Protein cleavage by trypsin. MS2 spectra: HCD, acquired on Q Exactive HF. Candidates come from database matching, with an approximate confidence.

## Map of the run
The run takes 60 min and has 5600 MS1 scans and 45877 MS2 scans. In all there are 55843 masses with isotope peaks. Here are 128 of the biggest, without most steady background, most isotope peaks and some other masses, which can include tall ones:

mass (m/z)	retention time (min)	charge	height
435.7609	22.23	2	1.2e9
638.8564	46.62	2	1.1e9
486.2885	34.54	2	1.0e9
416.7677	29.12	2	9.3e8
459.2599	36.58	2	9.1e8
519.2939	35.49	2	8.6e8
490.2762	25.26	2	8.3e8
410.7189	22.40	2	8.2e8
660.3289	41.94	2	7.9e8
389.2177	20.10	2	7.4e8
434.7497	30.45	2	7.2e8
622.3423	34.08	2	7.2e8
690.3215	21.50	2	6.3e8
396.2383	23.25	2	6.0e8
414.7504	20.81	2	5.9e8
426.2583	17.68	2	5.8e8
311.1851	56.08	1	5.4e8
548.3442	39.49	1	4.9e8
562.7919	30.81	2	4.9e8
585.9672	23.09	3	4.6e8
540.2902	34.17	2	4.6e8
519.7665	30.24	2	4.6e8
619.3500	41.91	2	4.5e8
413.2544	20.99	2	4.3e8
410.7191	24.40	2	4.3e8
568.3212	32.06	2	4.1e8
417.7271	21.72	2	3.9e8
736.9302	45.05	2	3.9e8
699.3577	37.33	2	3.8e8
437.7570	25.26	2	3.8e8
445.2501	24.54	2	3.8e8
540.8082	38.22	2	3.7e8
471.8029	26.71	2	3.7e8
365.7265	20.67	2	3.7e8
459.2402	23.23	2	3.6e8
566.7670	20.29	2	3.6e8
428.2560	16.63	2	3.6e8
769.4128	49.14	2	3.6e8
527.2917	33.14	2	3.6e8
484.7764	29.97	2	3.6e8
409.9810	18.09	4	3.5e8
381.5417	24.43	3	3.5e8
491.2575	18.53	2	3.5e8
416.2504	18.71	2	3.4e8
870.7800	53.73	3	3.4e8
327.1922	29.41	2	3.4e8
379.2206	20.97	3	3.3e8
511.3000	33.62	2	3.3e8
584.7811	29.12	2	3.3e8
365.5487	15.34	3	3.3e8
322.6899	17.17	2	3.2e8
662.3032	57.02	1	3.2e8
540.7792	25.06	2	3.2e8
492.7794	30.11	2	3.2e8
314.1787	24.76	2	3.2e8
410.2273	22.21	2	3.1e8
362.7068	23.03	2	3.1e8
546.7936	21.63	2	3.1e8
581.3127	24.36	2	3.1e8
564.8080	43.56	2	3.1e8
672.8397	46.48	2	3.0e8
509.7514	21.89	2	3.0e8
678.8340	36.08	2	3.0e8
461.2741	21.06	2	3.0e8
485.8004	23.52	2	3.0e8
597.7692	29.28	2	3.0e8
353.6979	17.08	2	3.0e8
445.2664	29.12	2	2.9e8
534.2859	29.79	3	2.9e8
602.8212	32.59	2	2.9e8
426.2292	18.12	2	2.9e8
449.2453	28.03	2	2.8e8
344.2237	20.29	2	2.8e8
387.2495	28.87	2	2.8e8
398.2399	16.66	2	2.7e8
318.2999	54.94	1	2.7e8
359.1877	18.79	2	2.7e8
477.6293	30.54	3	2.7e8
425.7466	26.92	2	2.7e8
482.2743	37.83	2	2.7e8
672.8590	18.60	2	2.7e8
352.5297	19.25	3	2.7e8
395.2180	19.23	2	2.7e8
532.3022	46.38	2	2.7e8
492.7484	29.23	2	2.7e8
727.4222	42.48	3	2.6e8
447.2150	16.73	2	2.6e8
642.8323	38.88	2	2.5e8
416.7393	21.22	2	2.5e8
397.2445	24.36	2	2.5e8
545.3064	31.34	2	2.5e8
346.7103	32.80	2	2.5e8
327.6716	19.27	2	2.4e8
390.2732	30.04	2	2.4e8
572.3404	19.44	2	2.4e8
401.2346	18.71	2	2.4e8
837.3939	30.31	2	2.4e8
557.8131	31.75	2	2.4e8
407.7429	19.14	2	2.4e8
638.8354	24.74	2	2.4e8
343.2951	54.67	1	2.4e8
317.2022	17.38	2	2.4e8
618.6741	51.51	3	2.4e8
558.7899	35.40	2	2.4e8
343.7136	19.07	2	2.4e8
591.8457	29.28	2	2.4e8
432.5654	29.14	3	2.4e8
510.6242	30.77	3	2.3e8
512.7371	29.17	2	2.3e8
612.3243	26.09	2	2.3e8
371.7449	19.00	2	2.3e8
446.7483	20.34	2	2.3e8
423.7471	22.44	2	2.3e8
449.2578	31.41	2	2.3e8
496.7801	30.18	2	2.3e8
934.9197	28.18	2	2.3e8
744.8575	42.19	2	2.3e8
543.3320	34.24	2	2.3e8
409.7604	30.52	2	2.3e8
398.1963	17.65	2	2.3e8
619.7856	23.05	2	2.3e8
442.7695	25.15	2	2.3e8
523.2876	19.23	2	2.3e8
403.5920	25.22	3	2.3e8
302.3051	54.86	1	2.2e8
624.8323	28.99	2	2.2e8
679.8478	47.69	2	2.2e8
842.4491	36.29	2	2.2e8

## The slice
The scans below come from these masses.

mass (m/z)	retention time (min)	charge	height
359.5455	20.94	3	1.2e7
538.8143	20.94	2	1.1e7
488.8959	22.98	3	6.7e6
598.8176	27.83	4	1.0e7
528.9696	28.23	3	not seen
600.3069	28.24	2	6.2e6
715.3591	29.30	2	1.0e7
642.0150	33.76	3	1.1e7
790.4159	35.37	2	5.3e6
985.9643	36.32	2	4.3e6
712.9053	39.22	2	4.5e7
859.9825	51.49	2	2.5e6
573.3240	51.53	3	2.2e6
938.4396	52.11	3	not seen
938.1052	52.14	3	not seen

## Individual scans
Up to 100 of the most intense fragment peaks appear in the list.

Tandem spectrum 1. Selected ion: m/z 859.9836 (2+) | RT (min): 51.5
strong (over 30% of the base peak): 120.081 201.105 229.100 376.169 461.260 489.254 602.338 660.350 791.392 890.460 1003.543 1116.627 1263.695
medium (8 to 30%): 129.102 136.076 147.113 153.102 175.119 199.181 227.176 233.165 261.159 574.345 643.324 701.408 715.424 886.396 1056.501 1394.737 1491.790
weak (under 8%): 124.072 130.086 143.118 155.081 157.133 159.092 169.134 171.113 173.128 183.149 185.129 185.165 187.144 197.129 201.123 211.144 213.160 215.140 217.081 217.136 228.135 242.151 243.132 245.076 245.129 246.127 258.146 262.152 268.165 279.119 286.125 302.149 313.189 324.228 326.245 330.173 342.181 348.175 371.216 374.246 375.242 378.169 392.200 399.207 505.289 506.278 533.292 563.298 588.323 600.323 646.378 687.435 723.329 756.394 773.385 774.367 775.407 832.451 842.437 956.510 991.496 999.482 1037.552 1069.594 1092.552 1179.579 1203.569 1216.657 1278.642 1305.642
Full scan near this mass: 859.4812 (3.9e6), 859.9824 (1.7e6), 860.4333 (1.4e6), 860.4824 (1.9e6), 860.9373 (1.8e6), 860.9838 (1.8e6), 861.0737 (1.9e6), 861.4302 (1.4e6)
First choice: LLPMFIIVMPGMISR picked at isotope +1 - confident, 99%
What each peak is: {"120.081": "imm(F)", "155.081": "internal PG", "173.128": "internal IS-CO", "175.119": "y1+", "183.149": "internal LP-CO", "185.165": "internal IV-CO", "199.181": "a2+", "201.105": "internal PM-CO", "201.123": "internal IS", "211.144": "internal LP", "213.160": "internal IV", "227.176": "b2+", "229.100": "internal PM", "233.165": "internal FI-CO", "261.159": "internal FI", "262.152": "y2+", "279.119": "internal MF", "286.125": "internal MPG", "324.228": "b3+", "326.245": "internal IIV", "374.246": "internal FII", "376.169": "internal PMF", "392.200": "internal MFI", "399.207": "internal PGMI", "489.254": "y4-NH3+", "505.289": "internal MFII", "506.278": "y4+", "563.298": "y5+", "574.345": "a5+", "602.338": "b5+", "643.324": "y6-NH3+", "660.350": "y6+", "701.408": "internal PMFIIV", "715.424": "b6+", "773.385": "y7-H2O+", "774.367": "y7-NH3+", "791.392": "y7+", "890.460": "y8+", "1003.543": "y9+", "1116.627": "y10+", "1263.695": "y11+", "1394.737": "y12+", "1491.790": "y13+"}

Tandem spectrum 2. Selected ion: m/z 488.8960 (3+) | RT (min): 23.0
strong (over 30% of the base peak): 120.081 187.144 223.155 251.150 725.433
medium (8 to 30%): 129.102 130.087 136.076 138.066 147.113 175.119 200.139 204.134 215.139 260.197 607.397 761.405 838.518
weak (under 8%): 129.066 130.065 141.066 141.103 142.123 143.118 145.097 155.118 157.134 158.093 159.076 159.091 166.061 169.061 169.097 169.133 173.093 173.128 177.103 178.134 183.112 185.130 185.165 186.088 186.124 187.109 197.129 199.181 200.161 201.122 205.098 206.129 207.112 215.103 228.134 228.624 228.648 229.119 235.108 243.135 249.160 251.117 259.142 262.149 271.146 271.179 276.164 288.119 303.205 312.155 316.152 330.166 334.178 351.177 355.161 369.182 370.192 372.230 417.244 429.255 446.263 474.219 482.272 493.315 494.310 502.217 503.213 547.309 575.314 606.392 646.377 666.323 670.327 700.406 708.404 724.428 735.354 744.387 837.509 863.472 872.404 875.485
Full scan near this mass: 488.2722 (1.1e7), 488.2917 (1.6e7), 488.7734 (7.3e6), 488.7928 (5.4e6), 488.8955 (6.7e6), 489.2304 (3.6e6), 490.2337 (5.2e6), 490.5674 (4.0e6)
First choice: NIFSMHC[+57.0215]SANVGK - confident, 98%
What each peak is: {"120.081": "imm(F)", "129.102": "y1-H2O+", "130.087": "y1-NH3+", "147.113": "y1+", "186.124": "y2-H2O+", "187.109": "y2-NH3+", "200.139": "a2+", "204.134": "y2+", "228.134": "b2+", "303.205": "y3+", "417.244": "y4+", "575.314": "y6+", "872.404": "y8+"}

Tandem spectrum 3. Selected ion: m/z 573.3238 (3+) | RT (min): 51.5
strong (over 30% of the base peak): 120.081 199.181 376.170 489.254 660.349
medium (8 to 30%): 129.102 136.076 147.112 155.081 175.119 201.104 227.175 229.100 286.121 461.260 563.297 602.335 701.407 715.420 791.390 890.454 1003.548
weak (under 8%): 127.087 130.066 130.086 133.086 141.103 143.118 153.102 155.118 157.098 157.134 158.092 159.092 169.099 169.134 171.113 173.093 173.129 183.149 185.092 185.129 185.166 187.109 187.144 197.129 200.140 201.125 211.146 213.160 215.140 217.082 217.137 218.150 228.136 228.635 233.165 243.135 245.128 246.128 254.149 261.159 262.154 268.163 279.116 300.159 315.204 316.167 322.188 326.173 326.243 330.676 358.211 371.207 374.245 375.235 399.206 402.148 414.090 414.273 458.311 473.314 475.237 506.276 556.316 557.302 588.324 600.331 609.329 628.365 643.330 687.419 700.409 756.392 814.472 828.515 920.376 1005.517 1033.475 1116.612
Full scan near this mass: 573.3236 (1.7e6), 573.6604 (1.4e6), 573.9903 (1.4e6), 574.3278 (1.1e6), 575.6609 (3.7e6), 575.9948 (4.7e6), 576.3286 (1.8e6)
First choice: LLPMFIIVMPGMISR - confident, 99%
What each peak is: {"120.081": "imm(F)", "127.087": "internal PG-CO", "155.081": "internal PG", "158.092": "y1-NH3+", "173.129": "internal IS-CO", "175.119": "y1+", "183.149": "internal LP-CO", "185.166": "internal IV-CO", "199.181": "a2+", "201.104": "internal PM-CO", "201.125": "internal IS", "211.146": "internal LP", "213.160": "internal IV", "227.175": "b2+", "229.100": "internal PM", "233.165": "internal FI-CO", "245.128": "y2-NH3+", "261.159": "internal FI", "262.154": "y2+", "279.116": "internal MF", "286.121": "internal MPG", "326.243": "internal IIV", "330.676": "y6++", "358.211": "y3-NH3+", "374.245": "internal FII", "375.235": "y3+", "376.170": "internal PMF", "399.206": "internal PGMI", "473.314": "internal FIIV", "489.254": "y4-NH3+", "506.276": "y4+", "563.297": "y5+", "602.335": "b5+", "643.330": "y6-NH3+", "660.349": "y6+", "701.407": "internal PMFIIV", "715.420": "b6+", "791.390": "y7+", "828.515": "b7+", "890.454": "y8+", "1003.548": "y9+", "1116.612": "y10+"}

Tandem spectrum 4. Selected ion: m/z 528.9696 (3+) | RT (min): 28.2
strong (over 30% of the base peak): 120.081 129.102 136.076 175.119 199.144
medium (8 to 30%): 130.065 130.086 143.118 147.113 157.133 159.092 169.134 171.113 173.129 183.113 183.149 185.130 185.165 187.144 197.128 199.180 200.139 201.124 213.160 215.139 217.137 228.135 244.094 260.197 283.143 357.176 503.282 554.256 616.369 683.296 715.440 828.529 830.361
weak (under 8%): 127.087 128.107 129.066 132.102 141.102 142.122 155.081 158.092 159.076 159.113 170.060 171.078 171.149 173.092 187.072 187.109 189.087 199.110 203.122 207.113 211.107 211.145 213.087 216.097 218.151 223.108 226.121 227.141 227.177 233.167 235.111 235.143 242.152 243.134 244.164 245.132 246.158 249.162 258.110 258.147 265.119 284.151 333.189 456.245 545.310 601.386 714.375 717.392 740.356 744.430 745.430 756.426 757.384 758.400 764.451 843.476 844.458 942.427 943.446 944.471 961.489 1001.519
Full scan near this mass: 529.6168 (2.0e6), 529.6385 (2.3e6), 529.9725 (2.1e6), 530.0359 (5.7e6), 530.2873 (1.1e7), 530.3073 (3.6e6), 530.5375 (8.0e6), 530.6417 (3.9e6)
First choice: LNKDNTAIVLNELK - fairly confident, 90%
What each peak is: {"129.102": "y1-H2O+", "130.086": "y1-NH3+", "147.113": "y1+", "200.139": "a2+", "211.107": "b2-NH3+", "228.135": "b2+", "260.197": "y2+", "284.151": "b5-H2O++", "503.282": "y4+", "616.369": "y5+", "715.440": "y6+", "740.356": "b7-NH3+", "757.384": "b7+", "828.529": "y7+"}

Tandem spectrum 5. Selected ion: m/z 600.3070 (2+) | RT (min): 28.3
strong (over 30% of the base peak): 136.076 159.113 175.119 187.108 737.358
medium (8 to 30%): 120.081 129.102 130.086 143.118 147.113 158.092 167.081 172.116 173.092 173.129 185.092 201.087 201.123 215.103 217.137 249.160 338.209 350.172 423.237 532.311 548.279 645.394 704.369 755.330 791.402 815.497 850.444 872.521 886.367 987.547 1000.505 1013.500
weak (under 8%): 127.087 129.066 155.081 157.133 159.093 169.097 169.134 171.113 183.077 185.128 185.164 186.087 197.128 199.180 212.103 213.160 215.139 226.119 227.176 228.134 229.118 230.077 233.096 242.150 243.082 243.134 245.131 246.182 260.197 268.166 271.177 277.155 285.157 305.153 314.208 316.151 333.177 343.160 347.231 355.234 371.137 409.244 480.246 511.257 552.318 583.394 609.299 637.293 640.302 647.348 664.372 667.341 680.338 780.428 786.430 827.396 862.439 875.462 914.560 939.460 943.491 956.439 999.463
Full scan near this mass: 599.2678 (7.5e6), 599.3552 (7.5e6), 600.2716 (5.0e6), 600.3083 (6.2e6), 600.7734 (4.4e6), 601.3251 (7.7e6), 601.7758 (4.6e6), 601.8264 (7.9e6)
First choice: SVYLGAADTFR - confident, 99%
What each peak is: {"120.081": "imm(F)", "136.076": "imm(Y)", "158.092": "y1-NH3+", "159.113": "a2+", "169.097": "b2-H2O+", "175.119": "y1+", "187.108": "b2+", "242.150": "internal LGA", "305.153": "y5++", "350.172": "b3+", "423.237": "y3+", "548.279": "y10-NH3++", "609.299": "y5+", "680.338": "y6+", "737.358": "y7+", "850.444": "y8+", "1013.500": "y9+"}

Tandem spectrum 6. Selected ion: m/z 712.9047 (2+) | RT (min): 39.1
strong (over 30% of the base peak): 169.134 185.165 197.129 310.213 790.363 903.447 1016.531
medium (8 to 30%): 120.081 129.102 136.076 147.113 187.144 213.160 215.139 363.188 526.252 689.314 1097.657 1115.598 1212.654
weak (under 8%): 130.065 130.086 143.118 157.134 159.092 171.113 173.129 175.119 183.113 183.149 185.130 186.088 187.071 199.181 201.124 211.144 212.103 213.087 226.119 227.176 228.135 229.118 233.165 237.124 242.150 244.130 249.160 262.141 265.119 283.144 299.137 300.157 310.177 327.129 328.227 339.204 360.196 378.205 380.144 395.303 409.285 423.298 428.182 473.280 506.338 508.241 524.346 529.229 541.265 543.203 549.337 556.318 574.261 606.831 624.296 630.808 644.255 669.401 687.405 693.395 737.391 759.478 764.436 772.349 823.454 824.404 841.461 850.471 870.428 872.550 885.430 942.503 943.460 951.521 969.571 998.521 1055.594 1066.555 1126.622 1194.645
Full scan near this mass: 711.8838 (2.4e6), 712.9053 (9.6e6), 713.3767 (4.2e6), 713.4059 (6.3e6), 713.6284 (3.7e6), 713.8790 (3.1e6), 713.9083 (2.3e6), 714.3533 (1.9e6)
First choice: VLPVIITYYTDK - confident, 99%
What each peak is: {"129.102": "y1-H2O+", "130.086": "y1-NH3+", "136.076": "imm(Y)", "147.113": "y1+", "169.134": "internal PV-CO", "183.149": "internal LP-CO", "185.165": "a2+", "187.144": "internal IT-CO", "197.129": "internal PV", "199.181": "internal II-CO", "211.144": "internal LP", "213.160": "b2+", "215.139": "internal IT", "227.176": "internal II", "237.124": "internal TY-CO", "244.130": "y2-H2O+", "262.141": "y2+", "265.119": "internal TY", "310.213": "b3+", "363.188": "y3+", "378.205": "internal ITY", "380.144": "internal YTD", "409.285": "b4+", "423.298": "internal LPVI", "428.182": "internal TYY", "508.241": "y4-H2O+", "524.346": "internal PVIIT", "526.252": "y4+", "529.229": "internal TYYT", "541.265": "internal ITYY", "606.831": "y10++", "687.405": "internal PVIITY", "689.314": "y5+", "772.349": "y6-H2O+", "790.363": "y6+", "885.430": "y7-H2O+", "903.447": "y7+", "998.521": "y8-H2O+", "1016.531": "y8+", "1115.598": "y9+", "1194.645": "y10-H2O+", "1212.654": "y10+"}

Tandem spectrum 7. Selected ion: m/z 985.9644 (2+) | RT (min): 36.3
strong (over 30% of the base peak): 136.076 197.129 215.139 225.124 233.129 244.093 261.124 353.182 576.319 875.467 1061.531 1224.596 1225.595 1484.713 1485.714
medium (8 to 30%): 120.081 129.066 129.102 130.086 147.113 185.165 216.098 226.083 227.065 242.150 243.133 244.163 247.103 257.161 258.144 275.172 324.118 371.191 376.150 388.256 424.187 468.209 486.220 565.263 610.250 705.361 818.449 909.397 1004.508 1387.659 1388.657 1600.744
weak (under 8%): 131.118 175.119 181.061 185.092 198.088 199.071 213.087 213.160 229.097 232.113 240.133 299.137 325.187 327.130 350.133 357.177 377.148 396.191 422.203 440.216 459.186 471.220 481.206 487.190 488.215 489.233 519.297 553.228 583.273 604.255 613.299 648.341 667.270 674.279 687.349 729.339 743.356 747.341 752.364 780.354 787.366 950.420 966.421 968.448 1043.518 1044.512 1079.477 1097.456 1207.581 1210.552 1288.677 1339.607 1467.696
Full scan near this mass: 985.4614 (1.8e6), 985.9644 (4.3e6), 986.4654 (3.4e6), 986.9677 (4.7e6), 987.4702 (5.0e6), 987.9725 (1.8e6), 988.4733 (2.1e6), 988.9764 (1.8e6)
First choice: EIQDPYYGEGLEGMLQK picked at isotope +1 - confident, 99%
What each peak is: {"129.102": "y1-H2O+", "130.086": "y1-NH3+", "136.076": "imm(Y)", "147.113": "y1+", "185.092": "internal DP-CO", "213.087": "internal DP", "215.139": "a2+", "216.098": "internal QD-CO", "225.124": "b2-H2O+", "233.129": "internal PY-CO", "242.150": "internal IQ", "243.133": "b2+", "244.093": "internal QD", "257.161": "y2-H2O+", "258.144": "y2-NH3+", "261.124": "internal PY", "275.172": "y2+", "350.133": "internal YGE", "353.182": "b3-H2O+", "357.177": "internal IQD", "371.191": "b3+", "376.150": "internal DPY", "388.256": "y3+", "424.187": "internal PYY", "468.209": "b4-H2O+", "481.206": "internal PYYG", "486.220": "b4+", "519.297": "y4+", "565.263": "b5-H2O+", "576.319": "y5+", "583.273": "b5+", "610.250": "internal PYYGE", "667.270": "internal PYYGEG", "687.349": "y6-H2O+", "705.361": "y6+", "818.449": "y7+", "875.467": "y8+", "909.397": "b7+", "966.421": "b8+", "1004.508": "y9+", "1043.518": "y10-H2O+", "1044.512": "y10-NH3+", "1061.531": "y10+", "1224.596": "y11+", "1225.595": "y11+ isotope", "1387.659": "y12+", "1388.657": "y12+ isotope", "1467.696": "y13-NH3+", "1484.713": "y13+", "1485.714": "y13+ isotope"}

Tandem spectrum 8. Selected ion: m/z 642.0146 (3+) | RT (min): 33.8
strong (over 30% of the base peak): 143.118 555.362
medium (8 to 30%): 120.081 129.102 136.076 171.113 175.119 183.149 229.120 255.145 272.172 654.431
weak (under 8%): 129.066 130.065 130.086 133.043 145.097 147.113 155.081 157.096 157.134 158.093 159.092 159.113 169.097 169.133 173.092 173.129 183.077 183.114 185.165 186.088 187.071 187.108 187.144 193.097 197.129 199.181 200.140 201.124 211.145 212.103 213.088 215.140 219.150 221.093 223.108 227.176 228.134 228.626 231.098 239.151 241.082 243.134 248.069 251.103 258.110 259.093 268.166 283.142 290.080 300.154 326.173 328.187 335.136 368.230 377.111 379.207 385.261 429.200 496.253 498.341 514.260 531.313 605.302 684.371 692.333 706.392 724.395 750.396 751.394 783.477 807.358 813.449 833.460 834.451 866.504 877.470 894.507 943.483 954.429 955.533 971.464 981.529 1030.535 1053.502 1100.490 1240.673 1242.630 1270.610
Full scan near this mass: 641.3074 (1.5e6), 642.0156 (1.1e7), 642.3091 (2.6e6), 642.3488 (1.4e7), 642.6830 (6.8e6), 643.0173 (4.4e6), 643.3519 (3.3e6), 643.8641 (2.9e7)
First choice: GLEEVRPISC[+57.0215]EVGLLPR - leaning, 70%; or GLEEVRPISC[+57.0215]EVGILPR - doubtful, 30%
Mass alone cannot separate the I and L versions.
What each peak is, assuming the first: {"129.102": "internal VG-CO", "133.043": "imm(C(cam))", "143.118": "a2+", "157.096": "internal VG", "158.093": "y1-NH3+", "171.113": "b2+", "173.129": "internal IS-CO", "175.119": "y1+", "183.114": "internal IS-H2O", "183.149": "internal PI-CO", "199.181": "internal LL-CO", "201.124": "internal IS", "211.145": "internal PI", "215.140": "internal LE-CO", "227.176": "internal LL", "229.120": "internal EV", "231.098": "internal EE-CO", "241.082": "internal EE-H2O", "243.134": "internal LE", "248.069": "internal SC[+57.0215]", "255.145": "y2-NH3+", "259.093": "internal EE", "272.172": "y2+", "290.080": "internal C[+57.0215]E", "300.154": "b3+", "368.230": "y3-NH3+", "377.111": "internal SC[+57.0215]E", "385.261": "y3+", "429.200": "b4+", "498.341": "y4+", "514.260": "internal EEVR", "555.362": "y5+", "654.431": "y6+", "684.371": "b6+", "783.477": "y7+", "877.470": "y15++", "894.507": "b8+", "981.529": "b9+", "1030.535": "y9+", "1240.673": "y11+", "1270.610": "b11+"}

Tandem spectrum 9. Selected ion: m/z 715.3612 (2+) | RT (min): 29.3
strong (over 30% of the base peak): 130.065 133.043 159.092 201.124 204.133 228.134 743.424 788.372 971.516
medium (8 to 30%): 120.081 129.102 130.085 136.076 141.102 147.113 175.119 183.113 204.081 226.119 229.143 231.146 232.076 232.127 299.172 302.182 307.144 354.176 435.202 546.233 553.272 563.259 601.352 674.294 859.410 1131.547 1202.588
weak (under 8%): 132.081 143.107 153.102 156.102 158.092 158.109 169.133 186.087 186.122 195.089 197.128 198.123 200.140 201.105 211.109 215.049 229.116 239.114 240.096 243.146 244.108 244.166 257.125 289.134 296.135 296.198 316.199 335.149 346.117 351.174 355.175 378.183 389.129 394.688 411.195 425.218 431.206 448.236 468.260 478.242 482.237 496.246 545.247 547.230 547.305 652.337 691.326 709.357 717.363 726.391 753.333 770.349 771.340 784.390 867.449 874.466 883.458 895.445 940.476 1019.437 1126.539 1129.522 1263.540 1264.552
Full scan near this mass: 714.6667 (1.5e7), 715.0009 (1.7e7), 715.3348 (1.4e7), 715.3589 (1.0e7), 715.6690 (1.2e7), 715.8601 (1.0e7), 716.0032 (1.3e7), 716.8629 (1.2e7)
First choice: INAC[+57.0215]PMPVVIC[+57.0215]R - confident, 99%
What each peak is: {"133.043": "imm(C(cam))", "158.092": "y1-NH3+", "175.119": "y1+", "200.140": "a2+", "211.109": "b2-NH3+", "228.134": "b2+", "296.198": "internal PVV", "299.172": "b3+", "335.149": "y2+", "346.117": "internal NAC[+57.0215]", "389.129": "internal C[+57.0215]PM", "431.206": "y3-NH3+", "448.236": "y3+", "547.305": "y4+", "726.391": "y6-NH3+", "743.424": "y6+", "874.466": "y7+", "971.516": "y8+", "1131.547": "y9+", "1202.588": "y10+"}
Probably mixed in: DISGLTHGVGWC[+57.0215]APQQGAC[+57.0215]K, 3+, precursor 714.67. Ions: y1+ 147.113, y2+ 307.144, y3+ 378.183, y4+ 435.202, y5+ 563.259, y7+ 788.372, y8+ 859.410, y9+ 1019.437

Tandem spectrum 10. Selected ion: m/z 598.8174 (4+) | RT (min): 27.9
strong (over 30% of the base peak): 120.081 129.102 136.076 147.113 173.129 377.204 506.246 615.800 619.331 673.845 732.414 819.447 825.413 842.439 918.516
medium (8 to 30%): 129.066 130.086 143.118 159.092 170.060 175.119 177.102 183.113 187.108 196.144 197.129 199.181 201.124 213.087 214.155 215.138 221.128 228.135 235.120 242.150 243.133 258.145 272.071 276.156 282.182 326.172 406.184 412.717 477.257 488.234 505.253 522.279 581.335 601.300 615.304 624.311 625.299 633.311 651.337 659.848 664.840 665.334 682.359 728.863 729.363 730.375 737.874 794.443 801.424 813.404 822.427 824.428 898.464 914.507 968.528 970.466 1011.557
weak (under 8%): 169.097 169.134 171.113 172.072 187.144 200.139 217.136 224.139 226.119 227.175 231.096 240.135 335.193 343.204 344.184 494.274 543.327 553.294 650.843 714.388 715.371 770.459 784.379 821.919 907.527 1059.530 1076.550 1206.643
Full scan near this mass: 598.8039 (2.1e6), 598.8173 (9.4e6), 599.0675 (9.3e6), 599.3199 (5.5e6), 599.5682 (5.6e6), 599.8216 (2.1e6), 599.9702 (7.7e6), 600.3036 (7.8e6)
First choice: QLTLDRDPHGNVQVSLIETEK - confident, 99%
What each peak is: {"129.102": "y1-H2O+", "130.086": "y1-NH3+", "147.113": "y1+", "169.097": "internal VS-H2O", "172.072": "internal GN", "173.129": "internal SL-CO", "183.113": "internal SL-H2O", "187.108": "internal VS", "187.144": "internal LT-CO", "197.129": "internal LT-H2O", "199.181": "internal LI-CO", "200.139": "internal VQ-CO", "201.124": "internal SL", "213.087": "internal DP", "214.155": "a2+", "215.138": "internal LT", "224.139": "b2-H2O+", "227.175": "internal LI", "228.135": "internal VQ", "231.096": "internal ET", "235.120": "internal PH", "242.150": "b2+", "243.133": "internal IE", "258.145": "y2-H2O+", "276.156": "y2+", "326.172": "b3-NH3+", "344.184": "internal IET", "377.204": "y3+", "406.184": "internal PHGN", "412.717": "b7-H2O++", "488.234": "y4-H2O+", "505.253": "internal PHGNV", "506.246": "y4+", "553.294": "b5-H2O+", "615.304": "b11-H2O++", "615.800": "b11-NH3++", "619.331": "y5+", "624.311": "b11++", "633.311": "internal PHGNVQ", "664.840": "b12-H2O++", "665.334": "b12-NH3++", "673.845": "b12++", "728.863": "b13-H2O++", "729.363": "b13-NH3++", "732.414": "y6+", "737.874": "b13++", "819.447": "y7+", "821.919": "b15-H2O++", "822.427": "b15-H2O++ isotope", "824.428": "b7-H2O+", "825.413": "b7-NH3+", "842.439": "b7+", "918.516": "y8+", "1059.530": "b9-NH3+", "1076.550": "b9+"}

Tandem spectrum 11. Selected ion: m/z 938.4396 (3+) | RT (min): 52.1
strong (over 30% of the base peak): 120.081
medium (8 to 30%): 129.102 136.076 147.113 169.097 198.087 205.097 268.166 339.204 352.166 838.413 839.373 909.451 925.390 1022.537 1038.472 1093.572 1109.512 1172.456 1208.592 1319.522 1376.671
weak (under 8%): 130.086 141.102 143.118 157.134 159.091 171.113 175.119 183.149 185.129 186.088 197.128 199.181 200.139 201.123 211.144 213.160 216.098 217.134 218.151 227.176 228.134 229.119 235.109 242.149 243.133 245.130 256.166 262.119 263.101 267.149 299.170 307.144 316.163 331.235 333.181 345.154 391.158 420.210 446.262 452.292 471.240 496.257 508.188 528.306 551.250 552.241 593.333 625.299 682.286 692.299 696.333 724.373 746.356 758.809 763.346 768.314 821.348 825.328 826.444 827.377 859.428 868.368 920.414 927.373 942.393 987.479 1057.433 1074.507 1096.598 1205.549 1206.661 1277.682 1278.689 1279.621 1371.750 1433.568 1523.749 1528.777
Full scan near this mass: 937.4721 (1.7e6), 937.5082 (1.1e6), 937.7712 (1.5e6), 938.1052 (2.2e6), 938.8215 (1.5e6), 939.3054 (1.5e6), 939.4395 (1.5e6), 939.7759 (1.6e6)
First choice: KGFYEAMDDDFNTALAIANMFDLAK picked at isotope +2 - confident, 99%
What each peak is: {"120.081": "imm(F)", "129.102": "y1-H2O+", "130.086": "y1-NH3+", "136.076": "imm(Y)", "147.113": "y1+", "157.134": "internal AL-CO", "169.097": "b2-NH3+", "185.129": "internal AL", "186.088": "internal AN", "198.087": "internal NT-H2O", "200.139": "y2-H2O+", "201.123": "y2-NH3+", "205.097": "internal GF", "216.098": "internal NT", "218.151": "y2+", "229.119": "internal DL", "235.109": "internal DF-CO", "256.166": "internal ALA", "262.119": "internal FN", "263.101": "internal DF", "299.170": "internal IAN", "316.163": "b3-NH3+", "331.235": "y3+", "446.262": "y4+", "496.257": "b4+", "508.188": "internal NMFD", "593.333": "y5+", "625.299": "b5+", "696.333": "b6+", "724.373": "y6+", "758.809": "b13-H2O++", "827.377": "b7+", "838.413": "y7+", "909.451": "y8+", "1022.537": "y9+", "1057.433": "b9+", "1093.572": "y10+", "1172.456": "b10+", "1206.661": "y11+", "1277.682": "y12+", "1278.689": "y12+ isotope", "1319.522": "b11+", "1433.568": "b12+"}

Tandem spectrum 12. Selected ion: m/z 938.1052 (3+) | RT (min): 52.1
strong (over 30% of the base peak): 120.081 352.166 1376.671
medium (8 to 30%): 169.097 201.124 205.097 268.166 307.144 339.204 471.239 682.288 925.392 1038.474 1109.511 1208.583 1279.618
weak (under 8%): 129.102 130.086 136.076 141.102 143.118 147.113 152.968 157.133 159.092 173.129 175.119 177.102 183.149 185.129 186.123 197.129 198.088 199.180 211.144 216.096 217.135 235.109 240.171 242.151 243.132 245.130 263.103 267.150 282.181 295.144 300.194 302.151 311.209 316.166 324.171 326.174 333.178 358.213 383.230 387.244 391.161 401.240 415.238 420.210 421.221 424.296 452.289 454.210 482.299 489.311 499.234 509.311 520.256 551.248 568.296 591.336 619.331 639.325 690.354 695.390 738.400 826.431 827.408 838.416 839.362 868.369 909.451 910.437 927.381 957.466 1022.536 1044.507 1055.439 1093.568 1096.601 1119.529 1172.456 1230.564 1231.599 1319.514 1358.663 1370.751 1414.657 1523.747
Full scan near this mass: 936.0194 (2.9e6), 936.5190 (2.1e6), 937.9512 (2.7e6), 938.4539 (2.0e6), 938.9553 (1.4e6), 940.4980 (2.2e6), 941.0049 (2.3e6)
First choice: KGFYEAMDDDFNTALAIANMFDLAK picked at isotope +1 - leaning, 75%
What each peak is: {"120.081": "imm(F)", "129.102": "y1-H2O+", "130.086": "y1-NH3+", "136.076": "imm(Y)", "147.113": "y1+", "169.097": "b2-NH3+", "186.123": "b2+", "201.124": "y2-NH3+", "316.166": "b3-NH3+", "838.416": "y7+", "909.451": "y8+", "1022.536": "y9+", "1093.568": "y10+", "1172.456": "b10+", "1319.514": "b11+"}

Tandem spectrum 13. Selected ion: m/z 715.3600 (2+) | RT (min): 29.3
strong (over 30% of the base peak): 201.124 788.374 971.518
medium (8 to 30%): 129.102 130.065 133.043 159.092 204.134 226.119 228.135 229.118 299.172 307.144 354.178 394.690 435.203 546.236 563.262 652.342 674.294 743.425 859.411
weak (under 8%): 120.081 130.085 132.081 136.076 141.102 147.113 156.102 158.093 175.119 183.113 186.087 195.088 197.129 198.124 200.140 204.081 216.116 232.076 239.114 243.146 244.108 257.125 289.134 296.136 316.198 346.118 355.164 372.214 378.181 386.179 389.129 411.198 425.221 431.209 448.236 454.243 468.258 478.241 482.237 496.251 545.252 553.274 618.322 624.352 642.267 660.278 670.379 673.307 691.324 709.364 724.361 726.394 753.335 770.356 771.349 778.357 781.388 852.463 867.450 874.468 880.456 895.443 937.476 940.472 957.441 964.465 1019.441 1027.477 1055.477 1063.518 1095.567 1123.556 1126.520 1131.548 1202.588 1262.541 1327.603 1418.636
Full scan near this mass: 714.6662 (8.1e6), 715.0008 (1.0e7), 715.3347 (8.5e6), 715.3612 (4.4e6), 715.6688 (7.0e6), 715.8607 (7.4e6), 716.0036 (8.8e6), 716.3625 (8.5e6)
Same precursor as scan 9 and at about the same time. The peaks in common include scan 9's b3+, y1+, y3+, y6+, y7+, y8+, y9+ and y10+.
First choice: INAC[+57.0215]PMPVVIC[+57.0215]R - confident, 99%
What each peak is: {"133.043": "imm(C(cam))", "158.093": "y1-NH3+", "175.119": "y1+", "200.140": "a2+", "228.135": "b2+", "299.172": "b3+", "372.214": "y6++", "431.209": "y3-NH3+", "448.236": "y3+", "726.394": "y6-NH3+", "743.425": "y6+", "874.468": "y7+", "971.518": "y8+", "1095.567": "b10+", "1131.548": "y9+", "1202.588": "y10+"}
Probably mixed in: DISGLTHGVGWC[+57.0215]APQQGAC[+57.0215]K, 3+, precursor 714.67. Ions: y1+ 147.113, b2+ 229.118, y2+ 307.144, y3+ 378.181, y4+ 435.203, y5+ 563.262, y6+ 691.324, b7+ 724.361, b8+ 781.388, y7+ 788.374, y8+ 859.411, b9+ 880.456, b10+ 937.476, y9+ 1019.441, b11+ 1123.556, y11+ 1262.541, y13+ 1418.636

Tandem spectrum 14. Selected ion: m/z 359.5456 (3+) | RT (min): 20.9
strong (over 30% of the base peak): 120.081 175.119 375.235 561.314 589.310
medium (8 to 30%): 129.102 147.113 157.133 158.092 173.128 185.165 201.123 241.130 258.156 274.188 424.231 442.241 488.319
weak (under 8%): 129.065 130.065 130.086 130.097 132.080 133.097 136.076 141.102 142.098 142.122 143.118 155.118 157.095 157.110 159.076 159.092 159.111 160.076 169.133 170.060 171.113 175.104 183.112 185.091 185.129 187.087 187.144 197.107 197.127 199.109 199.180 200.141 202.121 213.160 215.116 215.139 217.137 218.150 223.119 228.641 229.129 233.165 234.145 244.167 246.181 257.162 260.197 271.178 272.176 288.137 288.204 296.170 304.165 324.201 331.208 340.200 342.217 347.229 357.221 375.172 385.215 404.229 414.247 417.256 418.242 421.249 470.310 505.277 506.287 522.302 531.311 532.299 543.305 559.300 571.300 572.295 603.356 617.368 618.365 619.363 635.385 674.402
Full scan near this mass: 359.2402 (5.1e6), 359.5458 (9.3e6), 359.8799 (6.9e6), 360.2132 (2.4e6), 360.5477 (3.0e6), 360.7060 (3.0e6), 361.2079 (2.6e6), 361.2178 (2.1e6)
First choice: TRPSFITVR - confident, 99%
What each peak is: {"120.081": "imm(F)", "157.110": "y1-H2O+", "158.092": "y1-NH3+", "173.128": "internal TV-CO", "175.119": "y1+", "183.112": "internal TV-H2O", "185.091": "internal PS", "187.144": "internal IT-CO", "197.127": "internal IT-H2O", "201.123": "internal TV", "215.139": "internal IT", "241.130": "b2-NH3+", "257.162": "y2-NH3+", "258.156": "b2+", "274.188": "y2+", "357.221": "y3-H2O+", "375.235": "y3+", "414.247": "a4+", "424.231": "b4-H2O+", "442.241": "b4+", "470.310": "y4-H2O+", "488.319": "y4+", "561.314": "a5+", "571.300": "b5-H2O+", "589.310": "b5+", "618.365": "y5-NH3+", "635.385": "y5+"}

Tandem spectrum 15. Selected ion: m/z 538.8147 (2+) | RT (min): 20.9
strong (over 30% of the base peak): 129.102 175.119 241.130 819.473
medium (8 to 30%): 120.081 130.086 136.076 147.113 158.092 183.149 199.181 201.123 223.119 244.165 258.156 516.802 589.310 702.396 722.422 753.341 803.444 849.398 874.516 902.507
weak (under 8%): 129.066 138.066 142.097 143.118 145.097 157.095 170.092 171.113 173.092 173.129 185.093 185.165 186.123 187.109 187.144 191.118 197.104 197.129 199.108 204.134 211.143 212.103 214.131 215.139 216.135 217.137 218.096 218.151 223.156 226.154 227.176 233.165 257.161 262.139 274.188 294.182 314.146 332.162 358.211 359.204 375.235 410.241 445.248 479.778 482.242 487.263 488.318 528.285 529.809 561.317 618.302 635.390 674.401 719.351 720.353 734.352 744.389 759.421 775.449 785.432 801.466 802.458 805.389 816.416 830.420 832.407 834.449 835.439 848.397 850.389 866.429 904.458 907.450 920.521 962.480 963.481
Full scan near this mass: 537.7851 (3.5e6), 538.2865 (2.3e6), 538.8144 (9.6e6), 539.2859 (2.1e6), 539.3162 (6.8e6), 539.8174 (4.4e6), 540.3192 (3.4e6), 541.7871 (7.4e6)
The same neutral mass as scan 14, in a different charge state and at about the same time. The peaks in common include that scan's b2+, b5+, y1+, y2+, y3+, y4+ and y5+.
First choice: TRPSFITVR - confident, 99%
What each peak is: {"120.081": "imm(F)", "158.092": "y1-NH3+", "173.129": "internal TV-CO", "175.119": "y1+", "185.093": "internal PS", "187.144": "internal IT-CO", "197.129": "internal IT-H2O", "201.123": "internal TV", "215.139": "internal IT", "241.130": "b2-NH3+", "257.161": "y2-NH3+", "258.156": "b2+", "274.188": "y2+", "332.162": "internal PSF", "358.211": "y3-NH3+", "375.235": "y3+", "410.241": "y7++", "445.248": "internal PSFI", "479.778": "y8-NH3++", "488.318": "y4+", "529.809": "precursor-H2O++", "561.317": "a5+", "589.310": "b5+", "635.390": "y5+", "674.401": "a6+", "702.396": "b6+", "722.422": "y6+", "775.449": "a7+", "785.432": "b7-H2O+", "801.466": "y7-H2O+", "803.444": "b7+", "819.473": "y7+", "874.516": "a8+", "902.507": "b8+"}

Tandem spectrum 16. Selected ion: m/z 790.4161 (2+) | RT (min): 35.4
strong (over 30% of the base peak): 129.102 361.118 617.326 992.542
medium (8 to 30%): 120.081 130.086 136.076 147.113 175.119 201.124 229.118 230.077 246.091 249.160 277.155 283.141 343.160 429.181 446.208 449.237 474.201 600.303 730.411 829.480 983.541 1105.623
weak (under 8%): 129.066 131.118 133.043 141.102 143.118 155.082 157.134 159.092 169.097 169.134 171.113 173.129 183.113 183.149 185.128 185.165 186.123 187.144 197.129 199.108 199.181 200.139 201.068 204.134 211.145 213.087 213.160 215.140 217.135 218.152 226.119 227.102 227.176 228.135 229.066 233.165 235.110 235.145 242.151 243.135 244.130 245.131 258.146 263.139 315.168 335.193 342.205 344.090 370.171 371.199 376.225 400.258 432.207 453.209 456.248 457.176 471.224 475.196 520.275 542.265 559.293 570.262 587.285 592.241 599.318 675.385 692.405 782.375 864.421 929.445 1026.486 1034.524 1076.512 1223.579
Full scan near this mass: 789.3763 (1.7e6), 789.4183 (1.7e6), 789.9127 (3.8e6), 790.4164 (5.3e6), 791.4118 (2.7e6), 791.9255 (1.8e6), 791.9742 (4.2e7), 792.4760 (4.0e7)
First choice: MNDLLYVIPANSTK picked at isotope +1 - confident, 99%
What each peak is: {"129.102": "y1-H2O+", "130.086": "y1-NH3+", "136.076": "imm(Y)", "141.102": "internal PA-CO", "147.113": "y1+", "169.097": "internal PA", "183.149": "internal IP-CO", "185.165": "internal VI-CO", "199.181": "internal LL-CO", "201.124": "internal DL-CO", "211.145": "internal IP", "213.160": "internal VI", "227.176": "internal LL", "229.066": "b2-NH3+", "229.118": "internal DL", "230.077": "internal ND", "235.145": "internal YV-CO", "246.091": "b2+", "249.160": "internal LY-CO", "263.139": "internal YV", "277.155": "internal LY", "283.141": "internal PAN", "335.193": "y3+", "342.205": "internal DLL", "343.160": "internal NDL", "344.090": "b3-NH3+", "361.118": "b3+", "370.171": "internal PANS", "376.225": "internal LYV", "432.207": "y4-NH3+", "446.208": "a4+", "449.237": "y4+", "456.248": "internal NDLL", "457.176": "b4-NH3+", "471.224": "internal PANST", "474.201": "b4+", "520.275": "y5+", "559.293": "a5+", "570.262": "b5-NH3+", "587.285": "b5+", "599.318": "y6-H2O+", "600.303": "y6-NH3+", "617.326": "y6+", "730.411": "y7+", "829.480": "y8+", "992.542": "y9+", "1105.623": "y10+"}

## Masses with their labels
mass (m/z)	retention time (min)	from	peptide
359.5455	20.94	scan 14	TRPSFITVR
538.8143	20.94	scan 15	TRPSFITVR
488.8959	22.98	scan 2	NIFSMHC[+57.0215]SANVGK
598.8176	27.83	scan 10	QLTLDRDPHGNVQVSLIETEK
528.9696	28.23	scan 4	LNKDNTAIVLNELK
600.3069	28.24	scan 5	SVYLGAADTFR
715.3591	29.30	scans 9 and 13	INAC[+57.0215]PMPVVIC[+57.0215]R
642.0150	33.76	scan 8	GLEEVRPISC[+57.0215]EVGLLPR (I or L uncertain)
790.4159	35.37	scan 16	MNDLLYVIPANSTK picked at isotope +1
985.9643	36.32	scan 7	EIQDPYYGEGLEGMLQK picked at isotope +1
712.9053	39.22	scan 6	VLPVIITYYTDK
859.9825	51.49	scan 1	LLPMFIIVMPGMISR picked at isotope +1
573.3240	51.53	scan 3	LLPMFIIVMPGMISR
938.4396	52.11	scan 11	KGFYEAMDDDFNTALAIANMFDLAK picked at isotope +2
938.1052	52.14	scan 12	KGFYEAMDDDFNTALAIANMFDLAK picked at isotope +1 (uncertain)